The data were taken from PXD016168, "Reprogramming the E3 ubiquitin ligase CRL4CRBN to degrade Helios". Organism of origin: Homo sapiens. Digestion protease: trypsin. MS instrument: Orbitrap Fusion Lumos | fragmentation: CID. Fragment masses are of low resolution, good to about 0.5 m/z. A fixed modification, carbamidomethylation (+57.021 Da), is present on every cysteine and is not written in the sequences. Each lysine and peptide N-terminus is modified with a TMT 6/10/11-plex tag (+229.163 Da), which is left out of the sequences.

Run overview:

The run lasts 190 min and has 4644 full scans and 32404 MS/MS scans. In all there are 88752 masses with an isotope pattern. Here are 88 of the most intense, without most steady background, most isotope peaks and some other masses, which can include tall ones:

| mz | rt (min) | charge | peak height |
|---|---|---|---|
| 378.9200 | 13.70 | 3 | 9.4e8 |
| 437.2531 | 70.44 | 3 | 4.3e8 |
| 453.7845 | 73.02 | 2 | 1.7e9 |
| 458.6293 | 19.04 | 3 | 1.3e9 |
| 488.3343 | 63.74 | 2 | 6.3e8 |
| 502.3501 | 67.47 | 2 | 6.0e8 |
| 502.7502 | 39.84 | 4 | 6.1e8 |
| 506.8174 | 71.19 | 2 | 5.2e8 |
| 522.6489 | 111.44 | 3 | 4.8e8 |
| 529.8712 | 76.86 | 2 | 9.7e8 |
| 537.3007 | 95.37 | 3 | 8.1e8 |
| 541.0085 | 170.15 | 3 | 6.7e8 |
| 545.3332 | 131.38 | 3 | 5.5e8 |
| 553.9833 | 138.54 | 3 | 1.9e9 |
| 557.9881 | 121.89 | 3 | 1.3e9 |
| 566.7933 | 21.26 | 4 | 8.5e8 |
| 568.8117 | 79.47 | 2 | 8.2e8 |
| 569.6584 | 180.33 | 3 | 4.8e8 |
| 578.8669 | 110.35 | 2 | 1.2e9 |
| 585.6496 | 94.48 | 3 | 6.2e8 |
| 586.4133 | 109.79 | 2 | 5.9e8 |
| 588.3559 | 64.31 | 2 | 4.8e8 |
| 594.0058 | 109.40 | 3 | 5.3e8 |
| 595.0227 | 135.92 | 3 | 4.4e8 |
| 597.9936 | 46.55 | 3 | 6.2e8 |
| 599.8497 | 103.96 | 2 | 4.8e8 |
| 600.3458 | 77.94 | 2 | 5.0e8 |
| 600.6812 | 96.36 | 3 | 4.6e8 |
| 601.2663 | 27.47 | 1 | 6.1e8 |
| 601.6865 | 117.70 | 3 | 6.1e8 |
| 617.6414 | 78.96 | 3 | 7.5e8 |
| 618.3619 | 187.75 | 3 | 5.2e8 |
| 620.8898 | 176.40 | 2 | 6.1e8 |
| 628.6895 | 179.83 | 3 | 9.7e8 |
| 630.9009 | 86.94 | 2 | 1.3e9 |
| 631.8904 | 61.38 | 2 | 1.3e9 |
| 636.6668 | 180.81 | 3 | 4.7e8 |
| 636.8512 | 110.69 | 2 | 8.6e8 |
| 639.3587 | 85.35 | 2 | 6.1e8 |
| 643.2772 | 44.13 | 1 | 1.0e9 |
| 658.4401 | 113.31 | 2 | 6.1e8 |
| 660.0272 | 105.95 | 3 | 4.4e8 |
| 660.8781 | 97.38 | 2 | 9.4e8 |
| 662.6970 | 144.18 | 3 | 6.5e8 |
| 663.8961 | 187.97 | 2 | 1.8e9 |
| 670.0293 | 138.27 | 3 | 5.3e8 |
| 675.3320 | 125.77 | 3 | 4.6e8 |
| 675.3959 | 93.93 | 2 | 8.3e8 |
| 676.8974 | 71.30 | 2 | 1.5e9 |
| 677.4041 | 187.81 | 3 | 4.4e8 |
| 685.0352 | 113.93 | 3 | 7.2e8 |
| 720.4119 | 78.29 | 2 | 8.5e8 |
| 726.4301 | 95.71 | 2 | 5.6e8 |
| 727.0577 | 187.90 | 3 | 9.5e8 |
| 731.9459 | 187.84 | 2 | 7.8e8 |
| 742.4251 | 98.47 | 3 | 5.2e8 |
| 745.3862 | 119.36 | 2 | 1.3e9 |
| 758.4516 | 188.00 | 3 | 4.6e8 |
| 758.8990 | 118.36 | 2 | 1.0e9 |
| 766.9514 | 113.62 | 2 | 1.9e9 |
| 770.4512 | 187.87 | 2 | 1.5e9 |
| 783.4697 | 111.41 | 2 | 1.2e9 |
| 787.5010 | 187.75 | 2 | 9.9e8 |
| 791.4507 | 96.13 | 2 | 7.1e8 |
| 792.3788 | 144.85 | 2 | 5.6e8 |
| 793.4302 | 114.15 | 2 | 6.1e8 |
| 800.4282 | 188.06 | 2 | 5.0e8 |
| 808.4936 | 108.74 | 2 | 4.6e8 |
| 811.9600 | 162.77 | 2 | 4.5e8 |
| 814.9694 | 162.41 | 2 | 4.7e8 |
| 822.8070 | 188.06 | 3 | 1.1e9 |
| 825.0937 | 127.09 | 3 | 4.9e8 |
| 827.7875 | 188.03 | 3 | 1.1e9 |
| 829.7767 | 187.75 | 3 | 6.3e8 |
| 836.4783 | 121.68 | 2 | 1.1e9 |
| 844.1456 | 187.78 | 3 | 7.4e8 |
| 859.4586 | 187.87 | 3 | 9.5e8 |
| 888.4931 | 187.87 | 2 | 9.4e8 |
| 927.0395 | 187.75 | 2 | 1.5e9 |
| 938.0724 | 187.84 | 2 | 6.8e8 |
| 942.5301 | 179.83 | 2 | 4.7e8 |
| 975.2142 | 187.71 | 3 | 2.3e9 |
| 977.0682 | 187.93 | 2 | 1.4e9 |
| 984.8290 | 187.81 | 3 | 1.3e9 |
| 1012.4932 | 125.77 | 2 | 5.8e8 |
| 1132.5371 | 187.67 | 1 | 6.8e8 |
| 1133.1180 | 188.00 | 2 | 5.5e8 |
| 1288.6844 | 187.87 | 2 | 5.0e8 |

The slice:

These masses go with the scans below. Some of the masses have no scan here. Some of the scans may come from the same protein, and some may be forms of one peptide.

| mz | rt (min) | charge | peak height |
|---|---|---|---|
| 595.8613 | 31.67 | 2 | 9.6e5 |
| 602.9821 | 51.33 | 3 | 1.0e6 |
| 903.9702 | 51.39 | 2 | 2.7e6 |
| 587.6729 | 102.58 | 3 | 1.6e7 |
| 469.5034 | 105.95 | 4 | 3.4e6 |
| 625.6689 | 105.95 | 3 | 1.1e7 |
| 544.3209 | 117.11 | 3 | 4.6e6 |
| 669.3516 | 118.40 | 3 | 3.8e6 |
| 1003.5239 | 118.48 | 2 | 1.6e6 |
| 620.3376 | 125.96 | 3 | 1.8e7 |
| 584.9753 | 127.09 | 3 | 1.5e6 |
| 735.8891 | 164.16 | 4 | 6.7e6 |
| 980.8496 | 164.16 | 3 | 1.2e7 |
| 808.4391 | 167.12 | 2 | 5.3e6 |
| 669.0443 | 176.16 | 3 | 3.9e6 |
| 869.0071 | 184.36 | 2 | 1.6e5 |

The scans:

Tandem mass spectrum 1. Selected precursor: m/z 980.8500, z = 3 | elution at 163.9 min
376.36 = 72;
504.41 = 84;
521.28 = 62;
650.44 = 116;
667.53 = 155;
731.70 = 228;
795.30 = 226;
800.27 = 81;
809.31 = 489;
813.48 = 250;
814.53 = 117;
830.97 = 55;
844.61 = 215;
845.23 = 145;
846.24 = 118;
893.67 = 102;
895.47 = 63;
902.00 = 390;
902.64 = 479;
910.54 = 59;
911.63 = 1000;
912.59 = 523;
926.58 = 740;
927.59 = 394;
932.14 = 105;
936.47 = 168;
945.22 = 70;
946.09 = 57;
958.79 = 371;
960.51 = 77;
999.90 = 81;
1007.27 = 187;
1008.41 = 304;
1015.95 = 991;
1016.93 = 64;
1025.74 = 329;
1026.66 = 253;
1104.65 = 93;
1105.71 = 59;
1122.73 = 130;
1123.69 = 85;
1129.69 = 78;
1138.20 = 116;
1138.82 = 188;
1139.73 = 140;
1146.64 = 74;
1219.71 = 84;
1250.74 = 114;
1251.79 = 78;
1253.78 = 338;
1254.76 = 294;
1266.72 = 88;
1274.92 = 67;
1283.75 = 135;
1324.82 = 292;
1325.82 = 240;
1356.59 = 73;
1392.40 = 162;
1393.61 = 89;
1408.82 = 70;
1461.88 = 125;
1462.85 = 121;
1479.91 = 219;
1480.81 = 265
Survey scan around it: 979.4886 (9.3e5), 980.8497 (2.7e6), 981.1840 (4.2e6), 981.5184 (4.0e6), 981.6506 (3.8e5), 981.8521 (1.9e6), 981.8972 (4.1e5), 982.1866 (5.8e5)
Interpretation: YQEYIPVQTGAHADLNPFYQK - confident, 99%
What each peak is: {"376.36": "y_1", "504.41": "y_2", "521.28": "b_2", "650.44": "b_3", "667.53": "y_3", "731.70": "y_10²⁺ or b_11-H2O²⁺", "809.31": "b_12²⁺", "813.48": "b_4", "814.53": "y_4", "844.61": "b_13²⁺", "902.00": "b_14²⁺", "911.63": "y_5", "912.59": "y_5 M+1", "926.58": "b_5", "927.59": "b_5 M+1", "958.79": "b_15²⁺", "1008.41": "y_16²⁺", "1015.95": "b_16²⁺", "1025.74": "y_6", "1026.66": "y_6 M+1", "1104.65": "b_7-H2O", "1122.73": "b_7", "1123.69": "b_7 M+1", "1138.82": "y_7", "1139.73": "y_7 M+1", "1250.74": "b_8", "1251.79": "b_8 M+1", "1253.78": "y_8", "1254.76": "y_8 M+1", "1324.82": "y_9", "1325.82": "y_9 M+1", "1408.82": "b_10", "1461.88": "y_10", "1462.85": "y_10 M+1", "1479.91": "b_11"}

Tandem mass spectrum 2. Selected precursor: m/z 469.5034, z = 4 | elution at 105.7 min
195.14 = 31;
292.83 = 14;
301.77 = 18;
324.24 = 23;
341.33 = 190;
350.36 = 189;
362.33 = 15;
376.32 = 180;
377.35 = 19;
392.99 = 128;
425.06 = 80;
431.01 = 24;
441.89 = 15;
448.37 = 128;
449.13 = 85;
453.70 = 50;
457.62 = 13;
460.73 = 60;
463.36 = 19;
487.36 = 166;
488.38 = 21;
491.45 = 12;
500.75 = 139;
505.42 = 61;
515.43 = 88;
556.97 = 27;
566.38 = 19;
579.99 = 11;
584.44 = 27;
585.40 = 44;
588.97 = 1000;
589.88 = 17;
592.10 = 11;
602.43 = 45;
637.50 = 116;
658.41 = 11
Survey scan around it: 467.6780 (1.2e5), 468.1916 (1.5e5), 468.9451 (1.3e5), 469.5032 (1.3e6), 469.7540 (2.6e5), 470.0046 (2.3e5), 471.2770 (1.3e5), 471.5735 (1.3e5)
Interpretation: LLECHFM(ox)PPEK - confident, 99%
What each peak is: {"350.36": "y_4²⁺", "376.32": "y_1", "377.35": "y_1 M+1", "431.01": "y_8³⁺", "487.36": "y_2-H2O", "505.42": "y_2", "515.43": "b_6²⁺", "556.97": "y_7-H2O²⁺", "584.44": "y_3-H2O", "588.97": "b_7²⁺", "602.43": "y_3", "637.50": "b_8²⁺"}

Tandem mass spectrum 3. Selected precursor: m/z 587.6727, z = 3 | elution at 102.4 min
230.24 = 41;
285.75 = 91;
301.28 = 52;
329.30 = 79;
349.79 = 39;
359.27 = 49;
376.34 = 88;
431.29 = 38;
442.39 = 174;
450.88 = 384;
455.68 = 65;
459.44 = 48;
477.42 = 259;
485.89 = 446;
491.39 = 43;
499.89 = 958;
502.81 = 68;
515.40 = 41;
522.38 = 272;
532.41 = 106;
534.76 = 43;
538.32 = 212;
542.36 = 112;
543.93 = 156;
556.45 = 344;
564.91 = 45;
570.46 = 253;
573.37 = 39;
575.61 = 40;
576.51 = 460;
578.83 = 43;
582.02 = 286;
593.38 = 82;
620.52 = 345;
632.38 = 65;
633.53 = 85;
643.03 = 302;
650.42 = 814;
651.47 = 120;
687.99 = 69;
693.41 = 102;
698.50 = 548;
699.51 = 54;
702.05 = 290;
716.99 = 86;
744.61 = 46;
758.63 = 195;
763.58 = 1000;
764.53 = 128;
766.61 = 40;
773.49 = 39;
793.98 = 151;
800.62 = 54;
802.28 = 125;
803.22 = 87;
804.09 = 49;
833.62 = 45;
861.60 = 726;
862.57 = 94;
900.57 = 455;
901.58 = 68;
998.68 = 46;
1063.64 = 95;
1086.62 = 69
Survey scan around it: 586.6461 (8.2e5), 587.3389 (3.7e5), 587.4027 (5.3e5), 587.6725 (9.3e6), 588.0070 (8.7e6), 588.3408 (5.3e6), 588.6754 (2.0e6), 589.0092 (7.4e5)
Interpretation: VIQQYHLQYLAR - confident, 99%
What each peak is: {"285.75": "b_3²⁺", "301.28": "a_1", "329.30": "b_1", "359.27": "y_3", "442.39": "b_2", "450.88": "y_7²⁺", "499.89": "b_6²⁺", "522.38": "y_4", "532.41": "y_8²⁺", "542.36": "a_3", "556.45": "b_7²⁺", "570.46": "b_3", "582.02": "p-H2O³⁺", "620.52": "b_8²⁺", "632.38": "y_5-H2O", "650.42": "y_5", "651.47": "y_5 M+1", "698.50": "b_4", "699.51": "b_4 M+1", "702.05": "b_9²⁺", "716.99": "y_11²⁺", "758.63": "b_10²⁺", "763.58": "y_6", "764.53": "y_6 M+1", "793.98": "b_11²⁺", "833.62": "a_5", "861.60": "b_5", "862.57": "b_5 M+1", "900.57": "y_7", "901.58": "y_7 M+1", "998.68": "b_6", "1063.64": "y_8"}

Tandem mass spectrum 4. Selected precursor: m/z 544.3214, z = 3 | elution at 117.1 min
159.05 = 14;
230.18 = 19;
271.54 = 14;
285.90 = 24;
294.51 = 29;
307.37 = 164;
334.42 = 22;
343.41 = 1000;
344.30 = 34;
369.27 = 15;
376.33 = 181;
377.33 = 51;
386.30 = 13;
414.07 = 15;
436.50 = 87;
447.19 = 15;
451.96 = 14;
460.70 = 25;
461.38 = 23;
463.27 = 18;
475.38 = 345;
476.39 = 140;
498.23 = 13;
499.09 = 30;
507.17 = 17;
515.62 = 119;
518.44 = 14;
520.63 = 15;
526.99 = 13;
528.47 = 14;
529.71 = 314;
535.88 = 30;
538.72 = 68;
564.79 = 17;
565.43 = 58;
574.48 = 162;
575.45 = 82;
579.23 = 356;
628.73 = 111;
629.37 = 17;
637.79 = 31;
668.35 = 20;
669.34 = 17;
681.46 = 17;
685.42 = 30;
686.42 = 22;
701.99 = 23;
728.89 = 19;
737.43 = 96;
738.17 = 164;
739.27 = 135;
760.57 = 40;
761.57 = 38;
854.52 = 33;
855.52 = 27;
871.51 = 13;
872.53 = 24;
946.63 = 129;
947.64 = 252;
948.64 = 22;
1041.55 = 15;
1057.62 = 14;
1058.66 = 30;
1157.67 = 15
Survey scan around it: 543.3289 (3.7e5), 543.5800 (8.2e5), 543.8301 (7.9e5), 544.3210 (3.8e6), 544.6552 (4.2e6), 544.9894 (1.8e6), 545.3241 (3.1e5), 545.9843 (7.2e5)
Interpretation: RPSDWWVVK - confident, 99%
What each peak is: {"285.90": "b_3²⁺", "334.42": "b_4-H2O²⁺", "343.41": "b_4²⁺", "376.33": "y_1", "377.33": "y_1 M+1", "436.50": "b_5²⁺", "475.38": "y_2", "476.39": "y_2 M+1", "529.71": "b_6²⁺", "574.48": "y_3", "575.45": "y_3 M+1", "579.23": "b_7²⁺", "628.73": "b_8²⁺", "685.42": "b_4", "760.57": "y_4", "854.52": "b_5-NH3", "871.51": "b_5", "946.63": "y_5", "1057.62": "b_6"}

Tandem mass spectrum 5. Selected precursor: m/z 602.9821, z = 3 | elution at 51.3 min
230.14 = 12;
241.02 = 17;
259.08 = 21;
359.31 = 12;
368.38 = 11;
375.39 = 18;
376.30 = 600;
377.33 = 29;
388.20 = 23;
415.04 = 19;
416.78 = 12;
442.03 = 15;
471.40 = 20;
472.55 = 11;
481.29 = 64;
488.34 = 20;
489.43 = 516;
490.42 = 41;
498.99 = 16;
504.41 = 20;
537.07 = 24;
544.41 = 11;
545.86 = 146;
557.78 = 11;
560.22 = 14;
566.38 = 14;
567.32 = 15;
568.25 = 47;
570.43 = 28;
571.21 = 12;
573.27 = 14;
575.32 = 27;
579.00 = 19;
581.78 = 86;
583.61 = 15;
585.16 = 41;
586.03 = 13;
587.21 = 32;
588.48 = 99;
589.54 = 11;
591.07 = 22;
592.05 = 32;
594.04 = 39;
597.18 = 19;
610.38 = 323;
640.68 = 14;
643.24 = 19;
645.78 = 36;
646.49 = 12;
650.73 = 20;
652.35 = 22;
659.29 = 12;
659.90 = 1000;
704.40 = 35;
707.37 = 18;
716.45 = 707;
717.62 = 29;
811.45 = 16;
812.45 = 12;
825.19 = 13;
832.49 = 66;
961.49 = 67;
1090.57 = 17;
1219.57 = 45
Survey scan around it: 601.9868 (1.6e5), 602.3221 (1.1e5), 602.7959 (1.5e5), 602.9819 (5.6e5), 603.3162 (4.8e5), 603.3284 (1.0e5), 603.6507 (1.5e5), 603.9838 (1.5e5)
Interpretation: GQCEQEEEVLK - confident, 99%
What each peak is: {"376.30": "y_1", "377.33": "y_1 M+1", "471.40": "y_2-H2O", "481.29": "b_6²⁺", "489.43": "y_2", "490.42": "y_2 M+1", "545.86": "b_7²⁺", "570.43": "y_3-H2O", "575.32": "b_3", "588.48": "y_3", "589.54": "y_3 M+1", "610.38": "b_8²⁺", "659.90": "b_9²⁺", "704.40": "b_4", "716.45": "b_10²⁺", "832.49": "b_5", "961.49": "b_6", "1090.57": "b_7", "1219.57": "b_8"}

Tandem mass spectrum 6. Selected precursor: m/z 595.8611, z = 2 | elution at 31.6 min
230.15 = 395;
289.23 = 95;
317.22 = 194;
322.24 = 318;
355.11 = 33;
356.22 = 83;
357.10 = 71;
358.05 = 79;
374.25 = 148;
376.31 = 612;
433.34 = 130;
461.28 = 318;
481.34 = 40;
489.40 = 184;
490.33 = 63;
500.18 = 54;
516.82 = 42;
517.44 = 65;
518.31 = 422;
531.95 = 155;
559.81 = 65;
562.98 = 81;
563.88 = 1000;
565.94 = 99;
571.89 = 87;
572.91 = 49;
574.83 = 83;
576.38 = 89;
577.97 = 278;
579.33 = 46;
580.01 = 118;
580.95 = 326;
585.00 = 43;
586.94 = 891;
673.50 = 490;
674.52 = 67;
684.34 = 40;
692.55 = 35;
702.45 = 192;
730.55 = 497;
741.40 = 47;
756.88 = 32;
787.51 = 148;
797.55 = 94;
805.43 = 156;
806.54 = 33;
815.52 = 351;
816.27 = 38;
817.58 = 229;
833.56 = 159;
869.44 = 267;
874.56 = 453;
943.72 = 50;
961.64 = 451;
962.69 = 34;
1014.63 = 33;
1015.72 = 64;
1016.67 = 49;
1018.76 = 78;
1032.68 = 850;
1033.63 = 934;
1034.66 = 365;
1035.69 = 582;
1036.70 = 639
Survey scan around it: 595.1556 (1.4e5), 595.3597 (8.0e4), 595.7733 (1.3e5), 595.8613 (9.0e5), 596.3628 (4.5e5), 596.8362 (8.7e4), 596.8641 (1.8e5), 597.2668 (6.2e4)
Interpretation: SGSGPSLK - confident, 99%
What each peak is: {"289.23": "a_1", "317.22": "b_1", "356.22": "b_2-H2O", "374.25": "b_2", "376.31": "y_1", "433.34": "a_3", "461.28": "b_3", "489.40": "y_2", "518.31": "b_4", "576.38": "y_3", "586.94": "p-H2O²⁺", "673.50": "y_4", "674.52": "y_4 M+1", "684.34": "b_6-H2O", "702.45": "b_6", "730.55": "y_5", "787.51": "a_7", "797.55": "b_7-H2O", "815.52": "b_7", "817.58": "y_6", "874.56": "y_7"}

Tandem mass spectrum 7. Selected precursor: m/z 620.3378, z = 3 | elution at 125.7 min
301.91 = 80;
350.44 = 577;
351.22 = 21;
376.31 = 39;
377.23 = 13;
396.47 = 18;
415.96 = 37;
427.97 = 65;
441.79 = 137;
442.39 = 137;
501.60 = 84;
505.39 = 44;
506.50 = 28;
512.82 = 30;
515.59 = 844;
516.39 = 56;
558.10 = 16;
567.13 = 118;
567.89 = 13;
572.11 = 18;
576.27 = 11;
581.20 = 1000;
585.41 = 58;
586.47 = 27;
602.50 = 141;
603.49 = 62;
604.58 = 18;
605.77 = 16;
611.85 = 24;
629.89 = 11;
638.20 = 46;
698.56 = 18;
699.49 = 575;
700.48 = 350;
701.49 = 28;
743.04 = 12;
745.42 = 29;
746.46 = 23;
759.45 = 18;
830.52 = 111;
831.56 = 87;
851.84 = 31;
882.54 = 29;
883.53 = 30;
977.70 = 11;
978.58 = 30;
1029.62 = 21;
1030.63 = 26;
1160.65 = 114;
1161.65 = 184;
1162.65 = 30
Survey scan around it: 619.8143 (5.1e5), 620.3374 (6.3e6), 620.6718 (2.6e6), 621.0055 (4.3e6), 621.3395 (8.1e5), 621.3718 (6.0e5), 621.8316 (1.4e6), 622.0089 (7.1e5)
Compared with scan 2, the neutral mass is about 15.99 Da lighter. The peaks in common include that scan's b_6²⁺, y_1, y_2, y_3 and y_4²⁺. Shifted by that mass, divided by the ion's charge: scan 2's b_7²⁺ to 581.20.
Interpretation: LLECHFMPPEK - confident, 99%
What each peak is: {"301.91": "y_3²⁺", "350.44": "y_4²⁺", "376.31": "y_1", "377.23": "y_1 M+1", "415.96": "y_5²⁺", "441.79": "b_5²⁺", "505.39": "y_2", "515.59": "b_6²⁺", "581.20": "b_7²⁺", "602.50": "y_3", "603.49": "y_3 M+1", "699.49": "y_4", "745.42": "b_4", "830.52": "y_5", "882.54": "b_5", "1029.62": "b_6", "1160.65": "b_7"}

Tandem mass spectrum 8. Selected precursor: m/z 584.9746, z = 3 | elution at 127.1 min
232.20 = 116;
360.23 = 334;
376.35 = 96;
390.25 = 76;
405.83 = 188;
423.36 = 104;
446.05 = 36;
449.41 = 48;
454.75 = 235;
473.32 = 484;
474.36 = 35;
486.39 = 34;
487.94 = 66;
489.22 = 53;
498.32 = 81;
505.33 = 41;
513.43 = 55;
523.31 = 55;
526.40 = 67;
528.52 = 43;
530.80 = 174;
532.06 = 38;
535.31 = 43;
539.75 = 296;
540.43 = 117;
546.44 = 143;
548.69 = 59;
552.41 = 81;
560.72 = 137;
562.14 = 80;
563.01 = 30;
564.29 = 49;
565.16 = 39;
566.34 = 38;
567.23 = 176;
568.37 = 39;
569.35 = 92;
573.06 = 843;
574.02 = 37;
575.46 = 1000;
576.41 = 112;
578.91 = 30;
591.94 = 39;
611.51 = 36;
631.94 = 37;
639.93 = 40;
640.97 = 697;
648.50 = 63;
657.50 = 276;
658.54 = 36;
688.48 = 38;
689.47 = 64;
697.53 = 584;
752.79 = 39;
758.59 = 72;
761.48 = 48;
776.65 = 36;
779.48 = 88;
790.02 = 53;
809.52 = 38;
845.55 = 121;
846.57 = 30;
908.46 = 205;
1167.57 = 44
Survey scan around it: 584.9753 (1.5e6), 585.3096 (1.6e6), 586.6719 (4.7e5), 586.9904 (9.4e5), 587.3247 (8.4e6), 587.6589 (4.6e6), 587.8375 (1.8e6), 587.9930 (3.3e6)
Interpretation: TIS(ph)PAESTALLQGR - probable, 85%; alternatively T(ph)ISPAESTALLQGR - unlikely, 10%
Localization is not certain.
What each peak is (first sequence): {"232.20": "y_2", "360.23": "y_3", "405.83": "b_6-H3PO4²⁺", "423.36": "y_8²⁺", "449.41": "b_7-H3PO4²⁺", "454.75": "b_6²⁺", "473.32": "y_4", "474.36": "y_4 M+1", "487.94": "y_9²⁺", "498.32": "b_7²⁺", "513.43": "b_3-H3PO4", "523.31": "y_10²⁺", "535.31": "b_9-H3PO4²⁺", "539.75": "b_8-H2O²⁺", "552.41": "p-H3PO4³⁺", "569.35": "y_5-NH3", "575.46": "b_9-H2O²⁺", "591.94": "b_10-H3PO4²⁺", "631.94": "b_10-H2O²⁺", "640.97": "b_10²⁺", "648.50": "b_11-H3PO4²⁺", "657.50": "y_6", "658.54": "y_6 M+1", "688.48": "b_11-H2O²⁺", "697.53": "b_11²⁺", "758.59": "y_7", "779.48": "b_5", "790.02": "b_13²⁺", "845.55": "y_8", "846.57": "y_8 M+1", "908.46": "b_6", "1167.57": "b_9"}

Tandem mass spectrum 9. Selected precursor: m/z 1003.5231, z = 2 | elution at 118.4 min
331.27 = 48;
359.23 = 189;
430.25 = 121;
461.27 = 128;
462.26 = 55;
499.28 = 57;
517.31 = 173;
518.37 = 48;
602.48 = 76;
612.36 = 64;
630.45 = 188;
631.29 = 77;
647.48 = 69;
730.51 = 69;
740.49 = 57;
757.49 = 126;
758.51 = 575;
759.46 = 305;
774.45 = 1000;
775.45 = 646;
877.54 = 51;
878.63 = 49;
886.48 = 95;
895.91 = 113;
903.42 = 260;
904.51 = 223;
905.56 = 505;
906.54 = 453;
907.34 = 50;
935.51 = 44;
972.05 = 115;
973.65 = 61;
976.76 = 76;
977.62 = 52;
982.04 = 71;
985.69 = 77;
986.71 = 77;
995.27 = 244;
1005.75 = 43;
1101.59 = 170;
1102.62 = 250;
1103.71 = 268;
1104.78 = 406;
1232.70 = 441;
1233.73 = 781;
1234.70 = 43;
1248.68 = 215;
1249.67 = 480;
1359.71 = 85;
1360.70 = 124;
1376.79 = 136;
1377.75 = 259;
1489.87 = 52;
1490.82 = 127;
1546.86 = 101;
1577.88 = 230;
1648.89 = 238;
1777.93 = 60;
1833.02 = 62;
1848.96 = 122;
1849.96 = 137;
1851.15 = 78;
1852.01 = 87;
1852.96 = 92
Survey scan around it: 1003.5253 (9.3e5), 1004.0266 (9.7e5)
Interpretation: EASLQFVVEPSEATNR - confident, 99%
What each peak is: {"331.27": "a_1", "359.23": "b_1", "430.25": "b_2", "461.27": "y_4", "462.26": "y_4 M+1", "499.28": "b_3-H2O", "517.31": "b_3", "518.37": "b_3 M+1", "602.48": "a_4", "612.36": "b_4-H2O", "630.45": "b_4", "631.29": "b_4 M+1", "730.51": "a_5", "740.49": "b_5-H2O", "757.49": "y_7-NH3", "758.51": "b_5", "759.46": "b_5 M+1", "774.45": "y_7", "775.45": "y_7 M+1", "877.54": "a_6", "886.48": "y_8-NH3", "903.42": "y_8", "905.56": "b_6", "976.76": "a_7", "1101.59": "y_10", "1103.71": "b_8", "1232.70": "b_9", "1248.68": "y_11", "1359.71": "y_12-NH3", "1376.79": "y_12", "1489.87": "y_13"}

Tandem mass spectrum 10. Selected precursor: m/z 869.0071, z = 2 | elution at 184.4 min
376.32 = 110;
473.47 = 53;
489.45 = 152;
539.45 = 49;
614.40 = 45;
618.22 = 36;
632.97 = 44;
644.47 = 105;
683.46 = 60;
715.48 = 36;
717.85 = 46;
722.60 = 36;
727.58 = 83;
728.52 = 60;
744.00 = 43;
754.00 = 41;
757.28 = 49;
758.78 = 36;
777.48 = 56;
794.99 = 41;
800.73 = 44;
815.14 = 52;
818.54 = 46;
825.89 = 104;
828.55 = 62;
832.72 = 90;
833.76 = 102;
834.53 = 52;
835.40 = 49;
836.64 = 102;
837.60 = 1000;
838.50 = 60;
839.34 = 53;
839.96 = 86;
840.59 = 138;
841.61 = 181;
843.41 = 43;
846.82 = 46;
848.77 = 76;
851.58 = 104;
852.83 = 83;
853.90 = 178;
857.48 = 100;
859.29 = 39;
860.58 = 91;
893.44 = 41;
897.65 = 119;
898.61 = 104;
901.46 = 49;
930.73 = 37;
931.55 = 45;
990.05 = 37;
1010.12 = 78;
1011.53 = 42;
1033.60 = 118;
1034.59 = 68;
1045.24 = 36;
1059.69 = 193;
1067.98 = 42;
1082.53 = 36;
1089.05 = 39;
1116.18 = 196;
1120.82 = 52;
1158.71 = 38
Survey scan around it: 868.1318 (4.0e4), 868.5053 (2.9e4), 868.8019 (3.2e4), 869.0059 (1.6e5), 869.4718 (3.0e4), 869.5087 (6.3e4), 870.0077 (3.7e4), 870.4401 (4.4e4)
Interpretation: ALAELLGPYGM(ox)K - possible, 60%; alternatively RGSTLASSSERK - unlikely, 5%; alternatively none of these - unlikely, 35%
More than one peptide fits the precursor and some of the fragments.
What each peak is (first sequence): {"376.32": "y_1", "614.40": "b_4", "727.58": "b_5", "840.59": "y_5 or b_6", "897.65": "b_7 or y_6"}

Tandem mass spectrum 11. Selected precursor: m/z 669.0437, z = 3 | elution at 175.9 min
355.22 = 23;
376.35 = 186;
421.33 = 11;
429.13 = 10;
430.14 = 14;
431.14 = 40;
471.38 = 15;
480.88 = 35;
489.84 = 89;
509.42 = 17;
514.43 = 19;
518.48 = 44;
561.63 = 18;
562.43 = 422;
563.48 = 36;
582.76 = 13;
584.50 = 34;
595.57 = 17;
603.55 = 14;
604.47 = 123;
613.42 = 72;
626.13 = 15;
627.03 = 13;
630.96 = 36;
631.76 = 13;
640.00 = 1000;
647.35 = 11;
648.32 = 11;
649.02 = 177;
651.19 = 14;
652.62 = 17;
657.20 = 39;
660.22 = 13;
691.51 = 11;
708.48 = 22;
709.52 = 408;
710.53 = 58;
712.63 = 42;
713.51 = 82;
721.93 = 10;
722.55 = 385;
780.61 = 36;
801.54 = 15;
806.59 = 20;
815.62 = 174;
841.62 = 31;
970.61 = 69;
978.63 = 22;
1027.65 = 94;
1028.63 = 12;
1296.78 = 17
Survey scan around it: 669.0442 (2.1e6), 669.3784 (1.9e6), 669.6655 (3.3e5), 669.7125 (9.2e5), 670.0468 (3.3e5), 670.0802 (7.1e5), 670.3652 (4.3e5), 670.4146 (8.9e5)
Interpretation: QILQEEGPTAFWK - confident, 99%
What each peak is: {"355.22": "y_3²⁺", "376.35": "y_1", "480.88": "y_6-H2O²⁺", "489.84": "y_6²⁺", "518.48": "y_7²⁺", "562.43": "y_2", "563.48": "y_2 M+1", "584.50": "b_3", "604.47": "b_9-H2O²⁺", "613.42": "b_9²⁺", "640.00": "b_10-H2O²⁺", "649.02": "b_10²⁺", "709.52": "y_3", "710.53": "y_3 M+1", "712.63": "b_4", "713.51": "b_11-H2O²⁺", "722.55": "b_11²⁺", "780.61": "y_4", "815.62": "b_12²⁺ or y_12-H2O²⁺", "841.62": "b_5", "970.61": "b_6", "978.63": "y_6", "1027.65": "b_7", "1028.63": "b_7 M+1", "1296.78": "b_10"}

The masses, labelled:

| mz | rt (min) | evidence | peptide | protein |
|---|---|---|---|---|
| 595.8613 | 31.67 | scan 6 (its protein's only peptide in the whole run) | SGSGPSLK | SPN (rests on one peptide) |
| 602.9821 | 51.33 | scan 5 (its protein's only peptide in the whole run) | GQCEQEEEVLK | KDM3A (rests on one peptide) |
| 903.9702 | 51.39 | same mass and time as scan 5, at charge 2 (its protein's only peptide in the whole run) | GQCEQEEEVLK | KDM3A (rests on one peptide) |
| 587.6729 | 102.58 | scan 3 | VIQQYHLQYLAR | NCKAP1L |
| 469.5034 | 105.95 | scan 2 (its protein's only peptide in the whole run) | LLECHFM(ox)PPEK | NIFK (rests on one peptide) |
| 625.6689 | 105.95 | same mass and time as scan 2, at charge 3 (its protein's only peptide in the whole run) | LLECHFM(ox)PPEK | NIFK (rests on one peptide) |
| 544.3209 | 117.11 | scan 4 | RPSDWWVVK | CENPC |
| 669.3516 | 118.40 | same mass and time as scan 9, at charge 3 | EASLQFVVEPSEATNR | CENPC |
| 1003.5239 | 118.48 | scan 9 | EASLQFVVEPSEATNR | CENPC |
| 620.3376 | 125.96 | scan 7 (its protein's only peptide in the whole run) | LLECHFMPPEK | NIFK (rests on one peptide) |
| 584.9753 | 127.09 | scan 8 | TIS(ph)PAESTALLQGR (site uncertain) | CENPC |
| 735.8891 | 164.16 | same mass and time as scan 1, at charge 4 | YQEYIPVQTGAHADLNPFYQK | DHX29 |
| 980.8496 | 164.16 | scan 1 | YQEYIPVQTGAHADLNPFYQK | DHX29 |
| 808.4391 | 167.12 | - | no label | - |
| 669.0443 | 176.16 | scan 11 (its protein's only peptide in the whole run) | QILQEEGPTAFWK | SLC25A19 (rests on one peptide) |
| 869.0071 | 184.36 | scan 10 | ALAELLGPYGM(ox)K (uncertain) | NCKAP1L, if the peptide is right |

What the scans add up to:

- Scans 4, 8 and 9: 3 peptides of Centromere protein C (CENPC, Q03188). These scans cover residues 94-109, 331-344 and 526-534 of its 943 residues.